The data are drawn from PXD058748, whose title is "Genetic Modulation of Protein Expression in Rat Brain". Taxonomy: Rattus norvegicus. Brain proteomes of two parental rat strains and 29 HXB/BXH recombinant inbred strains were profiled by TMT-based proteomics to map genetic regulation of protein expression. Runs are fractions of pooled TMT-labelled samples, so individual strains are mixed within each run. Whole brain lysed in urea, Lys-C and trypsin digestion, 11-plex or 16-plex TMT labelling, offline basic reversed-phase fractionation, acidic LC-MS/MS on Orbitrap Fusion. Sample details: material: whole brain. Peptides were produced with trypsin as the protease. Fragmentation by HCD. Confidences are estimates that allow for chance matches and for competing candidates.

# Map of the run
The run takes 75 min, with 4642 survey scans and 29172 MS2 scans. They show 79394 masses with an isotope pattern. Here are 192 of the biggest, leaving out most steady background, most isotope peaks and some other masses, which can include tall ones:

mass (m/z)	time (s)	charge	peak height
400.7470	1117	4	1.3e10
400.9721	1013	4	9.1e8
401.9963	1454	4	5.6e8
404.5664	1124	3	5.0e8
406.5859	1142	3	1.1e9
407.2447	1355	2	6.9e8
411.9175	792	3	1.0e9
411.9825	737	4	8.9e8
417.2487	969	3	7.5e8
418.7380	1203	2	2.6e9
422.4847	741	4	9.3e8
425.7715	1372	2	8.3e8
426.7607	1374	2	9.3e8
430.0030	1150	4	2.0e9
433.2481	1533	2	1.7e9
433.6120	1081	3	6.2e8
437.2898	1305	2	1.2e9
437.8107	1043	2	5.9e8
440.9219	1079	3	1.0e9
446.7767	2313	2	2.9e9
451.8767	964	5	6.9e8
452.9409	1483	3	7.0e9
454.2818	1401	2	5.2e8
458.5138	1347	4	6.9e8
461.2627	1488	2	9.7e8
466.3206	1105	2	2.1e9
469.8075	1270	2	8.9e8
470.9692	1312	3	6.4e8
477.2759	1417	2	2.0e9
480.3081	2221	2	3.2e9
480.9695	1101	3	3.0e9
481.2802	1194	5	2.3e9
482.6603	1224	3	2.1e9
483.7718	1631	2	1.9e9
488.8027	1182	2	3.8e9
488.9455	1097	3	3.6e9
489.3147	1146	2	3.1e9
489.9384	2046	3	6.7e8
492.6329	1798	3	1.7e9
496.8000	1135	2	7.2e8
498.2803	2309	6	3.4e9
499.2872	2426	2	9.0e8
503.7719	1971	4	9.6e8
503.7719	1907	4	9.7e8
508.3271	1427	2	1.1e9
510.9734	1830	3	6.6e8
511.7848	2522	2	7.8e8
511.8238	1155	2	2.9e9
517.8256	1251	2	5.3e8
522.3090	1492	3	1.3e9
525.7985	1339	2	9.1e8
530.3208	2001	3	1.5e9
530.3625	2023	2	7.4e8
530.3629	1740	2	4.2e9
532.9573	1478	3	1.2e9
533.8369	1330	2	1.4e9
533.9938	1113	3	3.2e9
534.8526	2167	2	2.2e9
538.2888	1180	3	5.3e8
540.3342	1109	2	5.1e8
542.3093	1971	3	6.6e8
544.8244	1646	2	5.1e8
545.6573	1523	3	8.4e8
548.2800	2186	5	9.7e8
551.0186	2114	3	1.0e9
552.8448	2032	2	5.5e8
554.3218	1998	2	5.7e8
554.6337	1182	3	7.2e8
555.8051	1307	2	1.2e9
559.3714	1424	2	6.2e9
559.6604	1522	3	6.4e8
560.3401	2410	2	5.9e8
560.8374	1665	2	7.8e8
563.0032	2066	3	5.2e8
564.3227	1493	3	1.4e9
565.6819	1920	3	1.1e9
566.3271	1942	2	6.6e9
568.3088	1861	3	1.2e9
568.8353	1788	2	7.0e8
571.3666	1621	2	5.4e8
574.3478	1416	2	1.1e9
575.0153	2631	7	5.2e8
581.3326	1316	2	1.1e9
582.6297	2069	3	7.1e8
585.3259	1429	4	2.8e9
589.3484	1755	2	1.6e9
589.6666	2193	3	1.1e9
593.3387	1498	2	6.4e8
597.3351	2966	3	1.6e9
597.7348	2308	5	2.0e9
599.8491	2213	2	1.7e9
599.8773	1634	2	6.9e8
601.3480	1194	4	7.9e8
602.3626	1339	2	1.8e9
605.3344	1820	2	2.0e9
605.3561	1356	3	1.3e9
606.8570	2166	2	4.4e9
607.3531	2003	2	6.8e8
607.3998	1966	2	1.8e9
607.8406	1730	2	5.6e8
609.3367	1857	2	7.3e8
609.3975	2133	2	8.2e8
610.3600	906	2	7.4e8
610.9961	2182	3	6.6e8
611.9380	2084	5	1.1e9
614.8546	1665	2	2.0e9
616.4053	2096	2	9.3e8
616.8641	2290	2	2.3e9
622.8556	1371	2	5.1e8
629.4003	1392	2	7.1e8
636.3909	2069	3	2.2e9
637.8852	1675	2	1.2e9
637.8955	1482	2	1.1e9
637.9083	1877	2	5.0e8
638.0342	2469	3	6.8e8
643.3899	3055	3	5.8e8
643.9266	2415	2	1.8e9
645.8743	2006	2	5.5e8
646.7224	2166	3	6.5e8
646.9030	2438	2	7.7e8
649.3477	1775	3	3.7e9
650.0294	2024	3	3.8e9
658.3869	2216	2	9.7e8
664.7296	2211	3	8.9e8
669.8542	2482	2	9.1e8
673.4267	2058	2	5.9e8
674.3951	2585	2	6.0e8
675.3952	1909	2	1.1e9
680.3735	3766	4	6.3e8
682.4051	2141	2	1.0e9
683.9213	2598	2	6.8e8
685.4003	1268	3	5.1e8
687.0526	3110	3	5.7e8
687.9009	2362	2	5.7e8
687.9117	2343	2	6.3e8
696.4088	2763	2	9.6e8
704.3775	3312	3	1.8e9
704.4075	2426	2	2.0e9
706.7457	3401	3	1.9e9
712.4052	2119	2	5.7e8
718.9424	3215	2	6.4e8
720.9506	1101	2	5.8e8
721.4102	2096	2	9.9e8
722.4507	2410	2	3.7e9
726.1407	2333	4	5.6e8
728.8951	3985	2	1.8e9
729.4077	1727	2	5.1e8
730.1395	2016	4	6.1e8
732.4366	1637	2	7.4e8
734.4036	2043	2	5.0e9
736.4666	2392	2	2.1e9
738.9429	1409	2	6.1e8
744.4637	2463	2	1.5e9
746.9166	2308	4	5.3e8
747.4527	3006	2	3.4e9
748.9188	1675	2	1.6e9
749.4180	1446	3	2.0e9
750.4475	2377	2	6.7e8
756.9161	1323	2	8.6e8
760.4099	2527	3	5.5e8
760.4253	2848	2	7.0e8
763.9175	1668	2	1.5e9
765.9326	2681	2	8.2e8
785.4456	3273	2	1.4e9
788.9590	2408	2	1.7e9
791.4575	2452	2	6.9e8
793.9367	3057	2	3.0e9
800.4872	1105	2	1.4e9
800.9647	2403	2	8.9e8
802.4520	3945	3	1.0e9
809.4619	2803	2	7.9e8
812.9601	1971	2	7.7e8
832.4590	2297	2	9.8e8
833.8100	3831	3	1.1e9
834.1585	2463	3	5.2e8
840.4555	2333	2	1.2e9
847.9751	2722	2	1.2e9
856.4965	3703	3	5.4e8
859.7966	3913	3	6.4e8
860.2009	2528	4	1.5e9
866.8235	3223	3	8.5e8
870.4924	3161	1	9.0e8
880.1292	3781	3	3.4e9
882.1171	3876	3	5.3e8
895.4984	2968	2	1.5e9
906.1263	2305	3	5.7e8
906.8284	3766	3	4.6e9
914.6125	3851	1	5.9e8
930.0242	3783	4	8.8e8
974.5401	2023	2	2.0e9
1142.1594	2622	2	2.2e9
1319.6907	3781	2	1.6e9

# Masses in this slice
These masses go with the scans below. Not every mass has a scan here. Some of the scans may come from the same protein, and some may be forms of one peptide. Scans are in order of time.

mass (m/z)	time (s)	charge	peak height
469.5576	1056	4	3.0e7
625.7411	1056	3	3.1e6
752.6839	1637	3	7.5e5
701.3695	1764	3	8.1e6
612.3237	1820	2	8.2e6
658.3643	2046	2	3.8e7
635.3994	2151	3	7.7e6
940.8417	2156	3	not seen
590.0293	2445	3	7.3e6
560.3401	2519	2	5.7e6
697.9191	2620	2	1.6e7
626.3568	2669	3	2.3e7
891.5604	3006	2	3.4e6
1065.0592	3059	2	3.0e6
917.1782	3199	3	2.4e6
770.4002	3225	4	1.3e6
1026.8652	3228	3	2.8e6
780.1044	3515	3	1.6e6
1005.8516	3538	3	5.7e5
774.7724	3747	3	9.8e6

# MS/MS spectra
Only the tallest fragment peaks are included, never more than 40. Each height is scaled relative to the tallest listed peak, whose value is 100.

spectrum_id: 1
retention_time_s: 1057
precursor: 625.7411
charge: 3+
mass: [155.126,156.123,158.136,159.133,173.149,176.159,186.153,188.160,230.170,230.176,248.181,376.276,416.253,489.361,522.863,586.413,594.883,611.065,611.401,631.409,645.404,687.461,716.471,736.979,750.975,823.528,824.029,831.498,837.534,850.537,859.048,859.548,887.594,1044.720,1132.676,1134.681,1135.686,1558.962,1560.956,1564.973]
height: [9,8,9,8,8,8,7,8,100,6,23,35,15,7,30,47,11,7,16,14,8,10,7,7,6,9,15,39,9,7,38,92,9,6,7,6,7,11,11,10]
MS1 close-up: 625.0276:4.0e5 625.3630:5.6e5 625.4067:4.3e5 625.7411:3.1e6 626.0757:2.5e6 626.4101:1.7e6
Best hit: (tmt)-K(tmt)EDK(tmt)TPLK(tmt)
Est. probability: 99%
Also possible: none found
Identified fragments: intact tag 230.17; y1 376.28; b3(2+) 416.25; y2 489.36; y5(2+) 522.86; y3 586.41; b4(2+) 594.88; b5(2+) 645.40; y4 687.46; b2 716.47; b3 831.50; y5 1044.72

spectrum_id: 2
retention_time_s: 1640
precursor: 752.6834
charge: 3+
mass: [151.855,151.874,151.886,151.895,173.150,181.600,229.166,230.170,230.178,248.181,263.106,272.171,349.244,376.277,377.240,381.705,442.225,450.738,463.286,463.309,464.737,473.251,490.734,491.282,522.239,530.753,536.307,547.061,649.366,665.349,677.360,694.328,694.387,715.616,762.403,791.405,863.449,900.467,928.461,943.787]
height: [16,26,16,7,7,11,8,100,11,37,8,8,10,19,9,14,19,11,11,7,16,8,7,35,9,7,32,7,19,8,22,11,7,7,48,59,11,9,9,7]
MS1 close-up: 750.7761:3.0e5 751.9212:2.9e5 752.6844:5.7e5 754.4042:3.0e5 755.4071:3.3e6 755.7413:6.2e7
Best hit: (tmt)-FNWNHC(cam)GTM(ox)TPEC(cam)K(tmt)
Est. probability: 99%
Also possible: none found
Identified fragments: intact tag 230.17; a1 349.24; y1 376.28; b1 377.24; y4(2+) 381.71; a2 463.29; b5(2+) 464.74; b2 491.28; y2 536.31; a3 649.37; y3 665.35; b3 677.36; y4 762.40; b4 791.41; y5 863.45; a5 900.47; b5 928.46

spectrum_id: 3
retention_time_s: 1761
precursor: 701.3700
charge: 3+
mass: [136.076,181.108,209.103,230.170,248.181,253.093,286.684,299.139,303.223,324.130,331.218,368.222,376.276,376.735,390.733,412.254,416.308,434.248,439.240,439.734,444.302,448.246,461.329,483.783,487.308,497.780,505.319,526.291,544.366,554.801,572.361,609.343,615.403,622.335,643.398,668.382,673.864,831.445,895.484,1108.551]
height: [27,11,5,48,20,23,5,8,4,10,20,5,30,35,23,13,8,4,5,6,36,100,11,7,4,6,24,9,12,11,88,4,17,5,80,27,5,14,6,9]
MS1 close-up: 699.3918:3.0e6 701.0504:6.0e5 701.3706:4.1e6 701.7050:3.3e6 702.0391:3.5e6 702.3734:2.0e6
Best hit: (tmt)-TIQAHDVGGYYYEK(tmt)
Est. probability: 99%
Also possible: none found
Identified fragments: immonium Y 136.08; int. AH-CO 181.11; int. AH 209.10; intact tag 230.17; int. HD 253.09; a1 303.22; int. AHD 324.13; b1 331.22; y1 376.28; b5(2+) 390.73; a2 416.31; b6-H2O(2+) 439.24; b6-NH3(2+) 439.73; b2 444.30; b6(2+) 448.25; y2-H2O 487.31; b7(2+) 497.78; y2 505.32; b8(2+) 526.29; a3 544.37; b9(2+) 554.80; b3 572.36; a4 615.40; b4 643.40; y3 668.38; y4 831.45; b6 895.48; y7 1108.55

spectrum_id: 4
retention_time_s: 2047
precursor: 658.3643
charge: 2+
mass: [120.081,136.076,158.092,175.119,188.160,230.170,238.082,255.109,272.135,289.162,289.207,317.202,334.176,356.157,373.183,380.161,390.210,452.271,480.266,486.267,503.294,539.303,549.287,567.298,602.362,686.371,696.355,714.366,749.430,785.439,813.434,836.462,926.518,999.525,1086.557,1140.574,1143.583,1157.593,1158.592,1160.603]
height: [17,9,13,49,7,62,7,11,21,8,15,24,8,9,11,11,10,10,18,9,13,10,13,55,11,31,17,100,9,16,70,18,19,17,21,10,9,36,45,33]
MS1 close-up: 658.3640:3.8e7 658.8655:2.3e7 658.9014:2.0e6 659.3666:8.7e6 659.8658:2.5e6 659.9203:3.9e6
Best hit: (tmt)-SYSFVLTNR
Est. probability: 99%
Also possible: none found
Identified fragments: immonium F 120.08; immonium Y 136.08; y1-NH3 158.09; y1 175.12; intact tag 230.17; y2-NH3 272.14; y2 289.16; a1 289.21; b1 317.20; int. SFV 334.18; y3-NH3 373.18; y3 390.21; a2 452.27; b2 480.27; y4-NH3 486.27; y4 503.29; a3 539.30; b3-H2O 549.29; b3 567.30; y5 602.36; a4 686.37; b4-H2O 696.36; b4 714.37; y6 749.43; a5 785.44; b5 813.43; y7 836.46; b6 926.52; y8 999.53

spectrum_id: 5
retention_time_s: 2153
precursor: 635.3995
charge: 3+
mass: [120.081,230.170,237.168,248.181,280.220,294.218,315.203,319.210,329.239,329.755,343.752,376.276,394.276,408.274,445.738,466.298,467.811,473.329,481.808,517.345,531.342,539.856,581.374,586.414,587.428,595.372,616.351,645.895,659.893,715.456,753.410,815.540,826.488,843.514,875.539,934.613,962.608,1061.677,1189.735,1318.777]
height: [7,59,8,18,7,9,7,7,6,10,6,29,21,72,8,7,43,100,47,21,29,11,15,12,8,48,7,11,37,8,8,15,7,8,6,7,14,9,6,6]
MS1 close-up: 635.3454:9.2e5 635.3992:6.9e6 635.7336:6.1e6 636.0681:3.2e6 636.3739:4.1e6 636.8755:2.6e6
Best hit: (tmt)-K(tmt)VEFVQELPK(tmt)
Est. probability: 99%
Also possible: none found
Identified fragments: immonium F 120.08; intact tag 230.17; y2(2+) 237.17; b1(2+) 294.22; b2(2+) 343.75; y1 376.28; b3(2+) 408.27; y2 473.33; b4(2+) 481.81; b5(2+) 531.34; y3 586.41; b1 587.43; b6(2+) 595.37; b7(2+) 659.89; y4 715.46; b3 815.54; y5-NH3 826.49; y5 843.51; a4 934.61; b4 962.61; b5 1061.68; b6 1189.74; b7 1318.78

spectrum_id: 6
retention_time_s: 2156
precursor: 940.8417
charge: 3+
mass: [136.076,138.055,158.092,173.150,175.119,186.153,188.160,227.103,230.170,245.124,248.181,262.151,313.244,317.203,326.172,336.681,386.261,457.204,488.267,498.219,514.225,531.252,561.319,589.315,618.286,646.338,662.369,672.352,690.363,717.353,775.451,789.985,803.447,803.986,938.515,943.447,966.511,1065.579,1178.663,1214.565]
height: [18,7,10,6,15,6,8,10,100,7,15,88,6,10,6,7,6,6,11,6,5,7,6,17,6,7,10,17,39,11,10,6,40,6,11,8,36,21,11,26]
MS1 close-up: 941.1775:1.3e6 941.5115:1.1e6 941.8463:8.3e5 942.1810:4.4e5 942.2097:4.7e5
Best hit: (tmt)-SGGGTTLYVLAK(tmt)PSSPEVSGPDSR
Est. probability: 99%
Also possible: none found
Identified fragments: immonium Y 136.08; y1-NH3 158.09; y1 175.12; int. PE 227.10; intact tag 230.17; y2-NH3 245.12; y2 262.15; b1 317.20; int. PEV 326.17; y4-NH3 457.20; b4 488.27; int. PSSPE 498.22; y5-NH3 514.23; y5 531.25; a5 561.32; b5 589.32; y6 618.29; a6 662.37; b6-H2O 672.35; b6 690.36; y7 717.35; a7 775.45; b7 803.45; b12(2+) 803.99; a8 938.52; y9 943.45; b8 966.51; b9 1065.58; b10 1178.66; y12 1214.57

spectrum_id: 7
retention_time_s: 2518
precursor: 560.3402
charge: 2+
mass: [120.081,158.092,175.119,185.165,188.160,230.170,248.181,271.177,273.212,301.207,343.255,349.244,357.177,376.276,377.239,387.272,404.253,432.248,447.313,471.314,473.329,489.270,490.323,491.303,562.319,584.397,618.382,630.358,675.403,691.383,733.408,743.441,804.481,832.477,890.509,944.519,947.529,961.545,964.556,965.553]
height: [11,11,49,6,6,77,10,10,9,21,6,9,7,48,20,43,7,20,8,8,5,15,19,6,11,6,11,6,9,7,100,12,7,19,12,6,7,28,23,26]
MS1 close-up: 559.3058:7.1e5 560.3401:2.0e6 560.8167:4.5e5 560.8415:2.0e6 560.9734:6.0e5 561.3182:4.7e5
Best hit: (tmt)-FLQDVIR
Est. probability: 99%
Also possible: none found
Identified fragments: immonium F 120.08; y1-NH3 158.09; y1 175.12; intact tag 230.17; y2-NH3 271.18; a1 349.24; int. LQD 357.18; b1 377.24; y3 387.27; b2 490.32; b3 618.38; y5 630.36; b4 733.41; y6 743.44; a5 804.48; b5 832.48

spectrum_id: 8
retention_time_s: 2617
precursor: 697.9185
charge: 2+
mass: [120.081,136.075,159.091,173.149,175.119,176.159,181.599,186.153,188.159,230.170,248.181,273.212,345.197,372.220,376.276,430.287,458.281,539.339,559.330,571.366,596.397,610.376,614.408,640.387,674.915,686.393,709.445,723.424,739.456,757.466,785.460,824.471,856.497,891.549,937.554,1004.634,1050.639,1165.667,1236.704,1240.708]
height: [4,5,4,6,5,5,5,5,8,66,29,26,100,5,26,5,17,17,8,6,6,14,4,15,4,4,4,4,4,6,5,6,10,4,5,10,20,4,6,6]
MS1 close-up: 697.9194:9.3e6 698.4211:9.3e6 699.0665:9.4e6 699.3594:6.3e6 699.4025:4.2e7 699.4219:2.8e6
Best hit: (tmt)-LDTVPTYK(tmt)
Est. probability: 60%
Also possible: (tmt)-DLTVPTYK(tmt), 20%; anything else, 20%
These differ by one swap of neighbours.
Identified fragments for the first candidate: immonium Y 136.08; intact tag 230.17; y1 376.28; a2 430.29; b2 458.28; y2 539.34; b3 559.33; y3 640.39; b6 856.50; y6 937.55

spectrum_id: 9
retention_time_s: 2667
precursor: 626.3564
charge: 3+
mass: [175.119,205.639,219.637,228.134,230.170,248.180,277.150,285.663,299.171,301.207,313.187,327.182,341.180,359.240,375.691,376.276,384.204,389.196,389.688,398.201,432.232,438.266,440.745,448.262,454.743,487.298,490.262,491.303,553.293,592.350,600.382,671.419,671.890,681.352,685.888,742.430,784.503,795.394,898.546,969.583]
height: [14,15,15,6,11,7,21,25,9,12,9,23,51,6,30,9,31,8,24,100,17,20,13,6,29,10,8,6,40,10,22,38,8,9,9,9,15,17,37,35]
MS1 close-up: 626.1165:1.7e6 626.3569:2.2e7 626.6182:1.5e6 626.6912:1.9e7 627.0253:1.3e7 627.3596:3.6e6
Best hit: (tmt)-AHDQNLANLALQALR
Est. probability: 99%
Also possible: none found
Identified fragments: y1 175.12; b2(2+) 219.64; int. NL 228.13; intact tag 230.17; b3(2+) 277.15; int. NLA 299.17; b1 301.21; int. ALQ 313.19; b4(2+) 341.18; y3 359.24; b5-H2O(2+) 389.20; b5-NH3(2+) 389.69; b5(2+) 398.20; b2 438.27; b6(2+) 454.74; y4 487.30; b7(2+) 490.26; b3 553.29; y5 600.38; y6 671.42; b4 681.35; y7 784.50; b5 795.39; y8 898.55; y9 969.58

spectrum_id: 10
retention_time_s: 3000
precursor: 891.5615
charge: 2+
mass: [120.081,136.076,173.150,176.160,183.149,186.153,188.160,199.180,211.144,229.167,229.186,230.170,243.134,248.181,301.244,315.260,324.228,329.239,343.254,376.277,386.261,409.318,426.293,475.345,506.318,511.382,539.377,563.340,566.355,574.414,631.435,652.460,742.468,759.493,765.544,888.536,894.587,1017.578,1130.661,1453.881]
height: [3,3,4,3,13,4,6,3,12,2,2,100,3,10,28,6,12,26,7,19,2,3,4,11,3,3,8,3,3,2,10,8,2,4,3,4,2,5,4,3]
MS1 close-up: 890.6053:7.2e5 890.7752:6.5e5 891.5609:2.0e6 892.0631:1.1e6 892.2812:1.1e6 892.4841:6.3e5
Best hit: (tmt)-VPLLLEEQGVVK(tmt)
Est. probability: 99%
Also possible: none found
Identified fragments: int. PL-CO 183.15; int. PL 211.14; intact tag 230.17; int. LE 243.13; a1 301.24; int. PLL 324.23; b1 329.24; y1 376.28; b2 426.29; y2 475.35; a3 511.38; b3 539.38; int. PLLLE 566.36; y3 574.41; y4 631.44; b4 652.46; y5-NH3 742.47; y5 759.49; b5 765.54; y6 888.54; b6 894.59; y7 1017.58; y8 1130.66; y11 1453.88

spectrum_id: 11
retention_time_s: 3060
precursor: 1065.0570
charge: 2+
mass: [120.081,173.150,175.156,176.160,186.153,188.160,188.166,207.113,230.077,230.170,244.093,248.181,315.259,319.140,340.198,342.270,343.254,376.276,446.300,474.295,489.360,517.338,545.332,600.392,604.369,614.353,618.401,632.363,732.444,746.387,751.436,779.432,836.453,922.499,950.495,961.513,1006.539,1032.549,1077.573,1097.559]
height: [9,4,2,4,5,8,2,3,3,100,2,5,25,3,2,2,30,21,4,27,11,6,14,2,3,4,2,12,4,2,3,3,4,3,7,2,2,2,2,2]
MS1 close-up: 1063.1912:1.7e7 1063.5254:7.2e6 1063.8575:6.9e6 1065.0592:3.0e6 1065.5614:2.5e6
Best hit: (tmt)-IMASFGNFANDNEIK(tmt)
Est. probability: 99%
Also possible: none found
Identified fragments: immonium F 120.08; int. ND 230.08; intact tag 230.17; int. NE 244.09; a1 315.26; int. FGN 319.14; b1 343.25; y1 376.28; a2 446.30; b2 474.30; y2 489.36; a3 517.34; b3 545.33; y3-H2O 600.39; a4 604.37; b4-H2O 614.35; y3 618.40; b4 632.36; y4 732.44; a5 751.44; b5 779.43; b6 836.45; a7 922.50; b7 950.50; y6 961.51; y7 1032.55; b8 1097.56

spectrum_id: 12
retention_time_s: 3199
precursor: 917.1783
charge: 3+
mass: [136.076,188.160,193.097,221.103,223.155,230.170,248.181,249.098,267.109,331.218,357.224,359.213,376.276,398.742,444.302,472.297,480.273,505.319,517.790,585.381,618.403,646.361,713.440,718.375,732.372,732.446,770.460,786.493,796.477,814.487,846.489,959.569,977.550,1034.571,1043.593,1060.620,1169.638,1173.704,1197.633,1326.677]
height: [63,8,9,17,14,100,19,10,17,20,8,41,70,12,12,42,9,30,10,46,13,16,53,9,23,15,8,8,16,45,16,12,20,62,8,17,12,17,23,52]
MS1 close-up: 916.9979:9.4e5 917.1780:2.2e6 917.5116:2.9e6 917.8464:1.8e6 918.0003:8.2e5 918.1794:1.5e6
Best hit: (tmt)-EILQTYGYEHILTLNNLEK(tmt)
Est. probability: 99%
Also possible: none found
Identified fragments: immonium Y 136.08; intact tag 230.17; int. EH-H2O 249.10; int. EH 267.11; a1 331.22; b1 359.21; y1 376.28; a2 444.30; b2 472.30; y2 505.32; b3 585.38; y3 618.40; b4 713.44; b10(2+) 732.37; y4 732.45; a5 786.49; b5-H2O 796.48; b5 814.49; y5 846.49; y6 959.57; b6 977.55; b7 1034.57; y7-NH3 1043.59; y7 1060.62; a8 1169.64; y8 1173.70; b8 1197.63; b9 1326.68

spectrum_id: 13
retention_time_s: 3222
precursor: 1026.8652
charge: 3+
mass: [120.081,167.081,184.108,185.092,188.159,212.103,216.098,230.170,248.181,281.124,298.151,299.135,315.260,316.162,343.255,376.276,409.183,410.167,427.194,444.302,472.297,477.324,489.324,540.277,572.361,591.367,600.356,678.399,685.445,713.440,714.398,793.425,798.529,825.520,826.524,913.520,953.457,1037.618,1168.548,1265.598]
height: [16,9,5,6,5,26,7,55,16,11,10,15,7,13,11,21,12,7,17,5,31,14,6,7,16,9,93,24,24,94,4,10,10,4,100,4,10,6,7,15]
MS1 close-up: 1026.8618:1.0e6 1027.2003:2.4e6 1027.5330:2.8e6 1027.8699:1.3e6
Best hit: (tmt)-LEQILPNSQLVFSDPSQC(cam)DSNTK(tmt)
Est. probability: 99%
Also possible: none found
Identified fragments: immonium F 120.08; int. PS-H2O 167.08; int. PN-CO 184.11; int. PS 185.09; int. PN 212.10; int. SQ 216.10; intact tag 230.17; int. PNS-H2O 281.12; int. PNS 299.14; a1 315.26; b1 343.26; y1 376.28; int. PNSQ 427.19; a2 444.30; b2 472.30; y2 477.32; int. PNSQL 540.28; a3 572.36; y3 591.37; b3 600.36; y4 678.40; a4 685.45; b4 713.44; y5 793.43; a5 798.53; b5 826.52; y6 953.46; b7 1037.62; y8 1168.55; y9 1265.60

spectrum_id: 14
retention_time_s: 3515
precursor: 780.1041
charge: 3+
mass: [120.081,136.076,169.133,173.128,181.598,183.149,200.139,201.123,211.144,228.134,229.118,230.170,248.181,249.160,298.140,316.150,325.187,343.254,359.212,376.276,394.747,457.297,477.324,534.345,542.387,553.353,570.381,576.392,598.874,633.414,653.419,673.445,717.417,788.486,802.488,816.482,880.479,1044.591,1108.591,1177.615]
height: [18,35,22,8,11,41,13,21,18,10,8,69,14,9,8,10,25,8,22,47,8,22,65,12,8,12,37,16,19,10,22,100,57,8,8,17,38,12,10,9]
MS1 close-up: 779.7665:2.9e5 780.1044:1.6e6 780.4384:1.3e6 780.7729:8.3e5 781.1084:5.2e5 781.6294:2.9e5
Best hit: (tmt)-LNLM(ox)YIDSIDLEPVTK(tmt)
Est. probability: 99%
Also possible: none found
Identified fragments: immonium Y 136.08; int. SI-CO 173.13; int. NL-CO 200.14; int. SI 201.12; int. NL 228.13; int. ID 229.12; intact tag 230.17; int. IDS-H2O 298.14; int. IDS 316.15; b1 343.25; y1 376.28; b2 457.30; y2 477.32; a3 542.39; b3-NH3 553.35; b3 570.38; y3 576.39; b4-CH4SO 653.42; y4 673.45; b4 717.42; y5 802.49; b5-CH4SO 816.48; b5 880.48; b7-CH4SO 1044.59; b7 1108.59; b8-H2O 1177.62

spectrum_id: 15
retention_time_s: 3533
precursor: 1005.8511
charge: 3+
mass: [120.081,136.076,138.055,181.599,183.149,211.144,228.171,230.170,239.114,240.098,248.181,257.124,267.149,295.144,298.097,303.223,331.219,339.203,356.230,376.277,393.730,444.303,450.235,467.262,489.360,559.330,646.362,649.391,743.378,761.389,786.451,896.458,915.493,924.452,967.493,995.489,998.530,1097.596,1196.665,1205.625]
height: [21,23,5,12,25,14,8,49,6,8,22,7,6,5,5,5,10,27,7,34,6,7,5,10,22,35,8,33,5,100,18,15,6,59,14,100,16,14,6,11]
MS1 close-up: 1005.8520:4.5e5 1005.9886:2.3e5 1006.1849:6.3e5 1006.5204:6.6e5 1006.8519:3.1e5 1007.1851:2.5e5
Best hit: (tmt)-TLDSDYAPLQQFFVVM(ox)EHC(cam)LK(tmt)
Est. probability: 99%
Also possible: none found
Identified fragments: immonium F 120.08; immonium Y 136.08; int. PL-CO 183.15; int. PL 211.14; intact tag 230.17; int. QQ 257.12; int. FF-CO 267.15; int. FF 295.14; int. HC(cam) 298.10; a1 303.22; b1 331.22; int. PLQ 339.20; y1 376.28; y4(2+) 393.73; b2 444.30; int. PLQQ 467.26; y2 489.36; b3 559.33; b4 646.36; y3 649.39; b5-H2O 743.38; b5 761.39; y4 786.45; a6 896.46; y5 915.49; b6 924.45; a7 967.49; b7 995.49; y6-CH4SO 998.53; y7-CH4SO 1097.60; y8-CH4SO 1196.67; b9 1205.63

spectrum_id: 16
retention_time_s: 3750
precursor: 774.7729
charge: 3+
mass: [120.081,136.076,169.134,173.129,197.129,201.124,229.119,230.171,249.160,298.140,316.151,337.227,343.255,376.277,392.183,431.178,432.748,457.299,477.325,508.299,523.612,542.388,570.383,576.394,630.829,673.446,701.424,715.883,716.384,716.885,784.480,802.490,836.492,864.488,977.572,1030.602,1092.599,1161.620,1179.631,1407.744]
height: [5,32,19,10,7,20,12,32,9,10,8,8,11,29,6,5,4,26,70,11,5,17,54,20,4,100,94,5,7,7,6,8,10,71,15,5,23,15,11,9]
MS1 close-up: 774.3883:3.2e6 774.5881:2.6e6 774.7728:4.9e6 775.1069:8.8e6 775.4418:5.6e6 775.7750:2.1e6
Compared with scan 14, the neutral mass is about 15.99 Da lighter. The peaks in common include that scan's b1, b2, b3, y1, y2, y3, y4 and y5. Shifted by that mass: that scan's b4 to 701.42, b5 to 864.49, b7 to 1092.60.
Best hit: (tmt)-LNLMYIDSIDLEPVTK(tmt)
Est. probability: 99%
Also possible: none found
Identified fragments: immonium Y 136.08; int. PV-CO 169.13; int. SI-CO 173.13; int. PV 197.13; int. SI 201.12; int. ID 229.12; intact tag 230.17; int. IDS-H2O 298.14; int. IDS 316.15; y4(2+) 337.23; b1 343.26; y1 376.28; int. YID 392.18; int. DSID 431.18; b2 457.30; y2 477.33; a3 542.39; b3 570.38; y3 576.39; y4 673.45; b4 701.42; y5-H2O 784.48; y5 802.49; a5 836.49; b5 864.49; b6 977.57; y7 1030.60; b7 1092.60; b8-H2O 1161.62; b8 1179.63; b10 1407.74

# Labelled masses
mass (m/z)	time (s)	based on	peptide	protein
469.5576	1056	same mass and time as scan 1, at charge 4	(tmt)-K(tmt)EDK(tmt)TPLK(tmt)	Map1b
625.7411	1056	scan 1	(tmt)-K(tmt)EDK(tmt)TPLK(tmt)	Map1b
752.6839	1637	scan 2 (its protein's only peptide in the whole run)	(tmt)-FNWNHC(cam)GTM(ox)TPEC(cam)K(tmt)	Folr1 (rests on one peptide)
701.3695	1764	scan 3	(tmt)-TIQAHDVGGYYYEK(tmt)	Map1b
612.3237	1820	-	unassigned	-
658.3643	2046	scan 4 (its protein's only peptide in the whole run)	(tmt)-SYSFVLTNR	Ptprd (rests on one peptide)
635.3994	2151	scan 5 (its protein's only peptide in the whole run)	(tmt)-K(tmt)VEFVQELPK(tmt)	Acsm4 (rests on one peptide)
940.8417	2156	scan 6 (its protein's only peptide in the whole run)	(tmt)-SGGGTTLYVLAK(tmt)PSSPEVSGPDSR	Sirpa (rests on one peptide)
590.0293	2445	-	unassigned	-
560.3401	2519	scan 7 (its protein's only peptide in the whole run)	(tmt)-FLQDVIR	Zdbf2 (rests on one peptide)
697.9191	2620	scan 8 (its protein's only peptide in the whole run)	(tmt)-LDTVPTYK(tmt) (uncertain)	Saxo2, if the peptide is right (rests on one peptide)
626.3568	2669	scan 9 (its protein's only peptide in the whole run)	(tmt)-AHDQNLANLALQALR	Gjc2 (rests on one peptide)
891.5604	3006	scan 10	(tmt)-VPLLLEEQGVVK(tmt)	Ctps2
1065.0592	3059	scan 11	(tmt)-IMASFGNFANDNEIK(tmt)	Htt
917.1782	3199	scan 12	(tmt)-EILQTYGYEHILTLNNLEK(tmt)	Vps33a
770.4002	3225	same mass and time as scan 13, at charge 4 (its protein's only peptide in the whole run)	(tmt)-LEQILPNSQLVFSDPSQC(cam)DSNTK(tmt)	Fcho2 (rests on one peptide)
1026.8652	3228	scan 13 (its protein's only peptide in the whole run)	(tmt)-LEQILPNSQLVFSDPSQC(cam)DSNTK(tmt)	Fcho2 (rests on one peptide)
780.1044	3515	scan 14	(tmt)-LNLM(ox)YIDSIDLEPVTK(tmt)	Ctps2
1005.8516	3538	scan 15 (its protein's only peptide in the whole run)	(tmt)-TLDSDYAPLQQFFVVM(ox)EHC(cam)LK(tmt)	Rufy3 (rests on one peptide)
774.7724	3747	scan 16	(tmt)-LNLMYIDSIDLEPVTK(tmt)	Ctps2

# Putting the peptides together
- Scans 1 and 3: 2 peptides of Microtubule-associated protein 1B (Map1b, P15205). These scans cover residues 661-668 and 1888-1901 of its 2461 residues.
- Scans 10, 14 and 16: 2 peptides of CTP synthase 2 (Ctps2, Q5U2N0). These scans cover residues 253-264 and 332-347 of its 586 residues.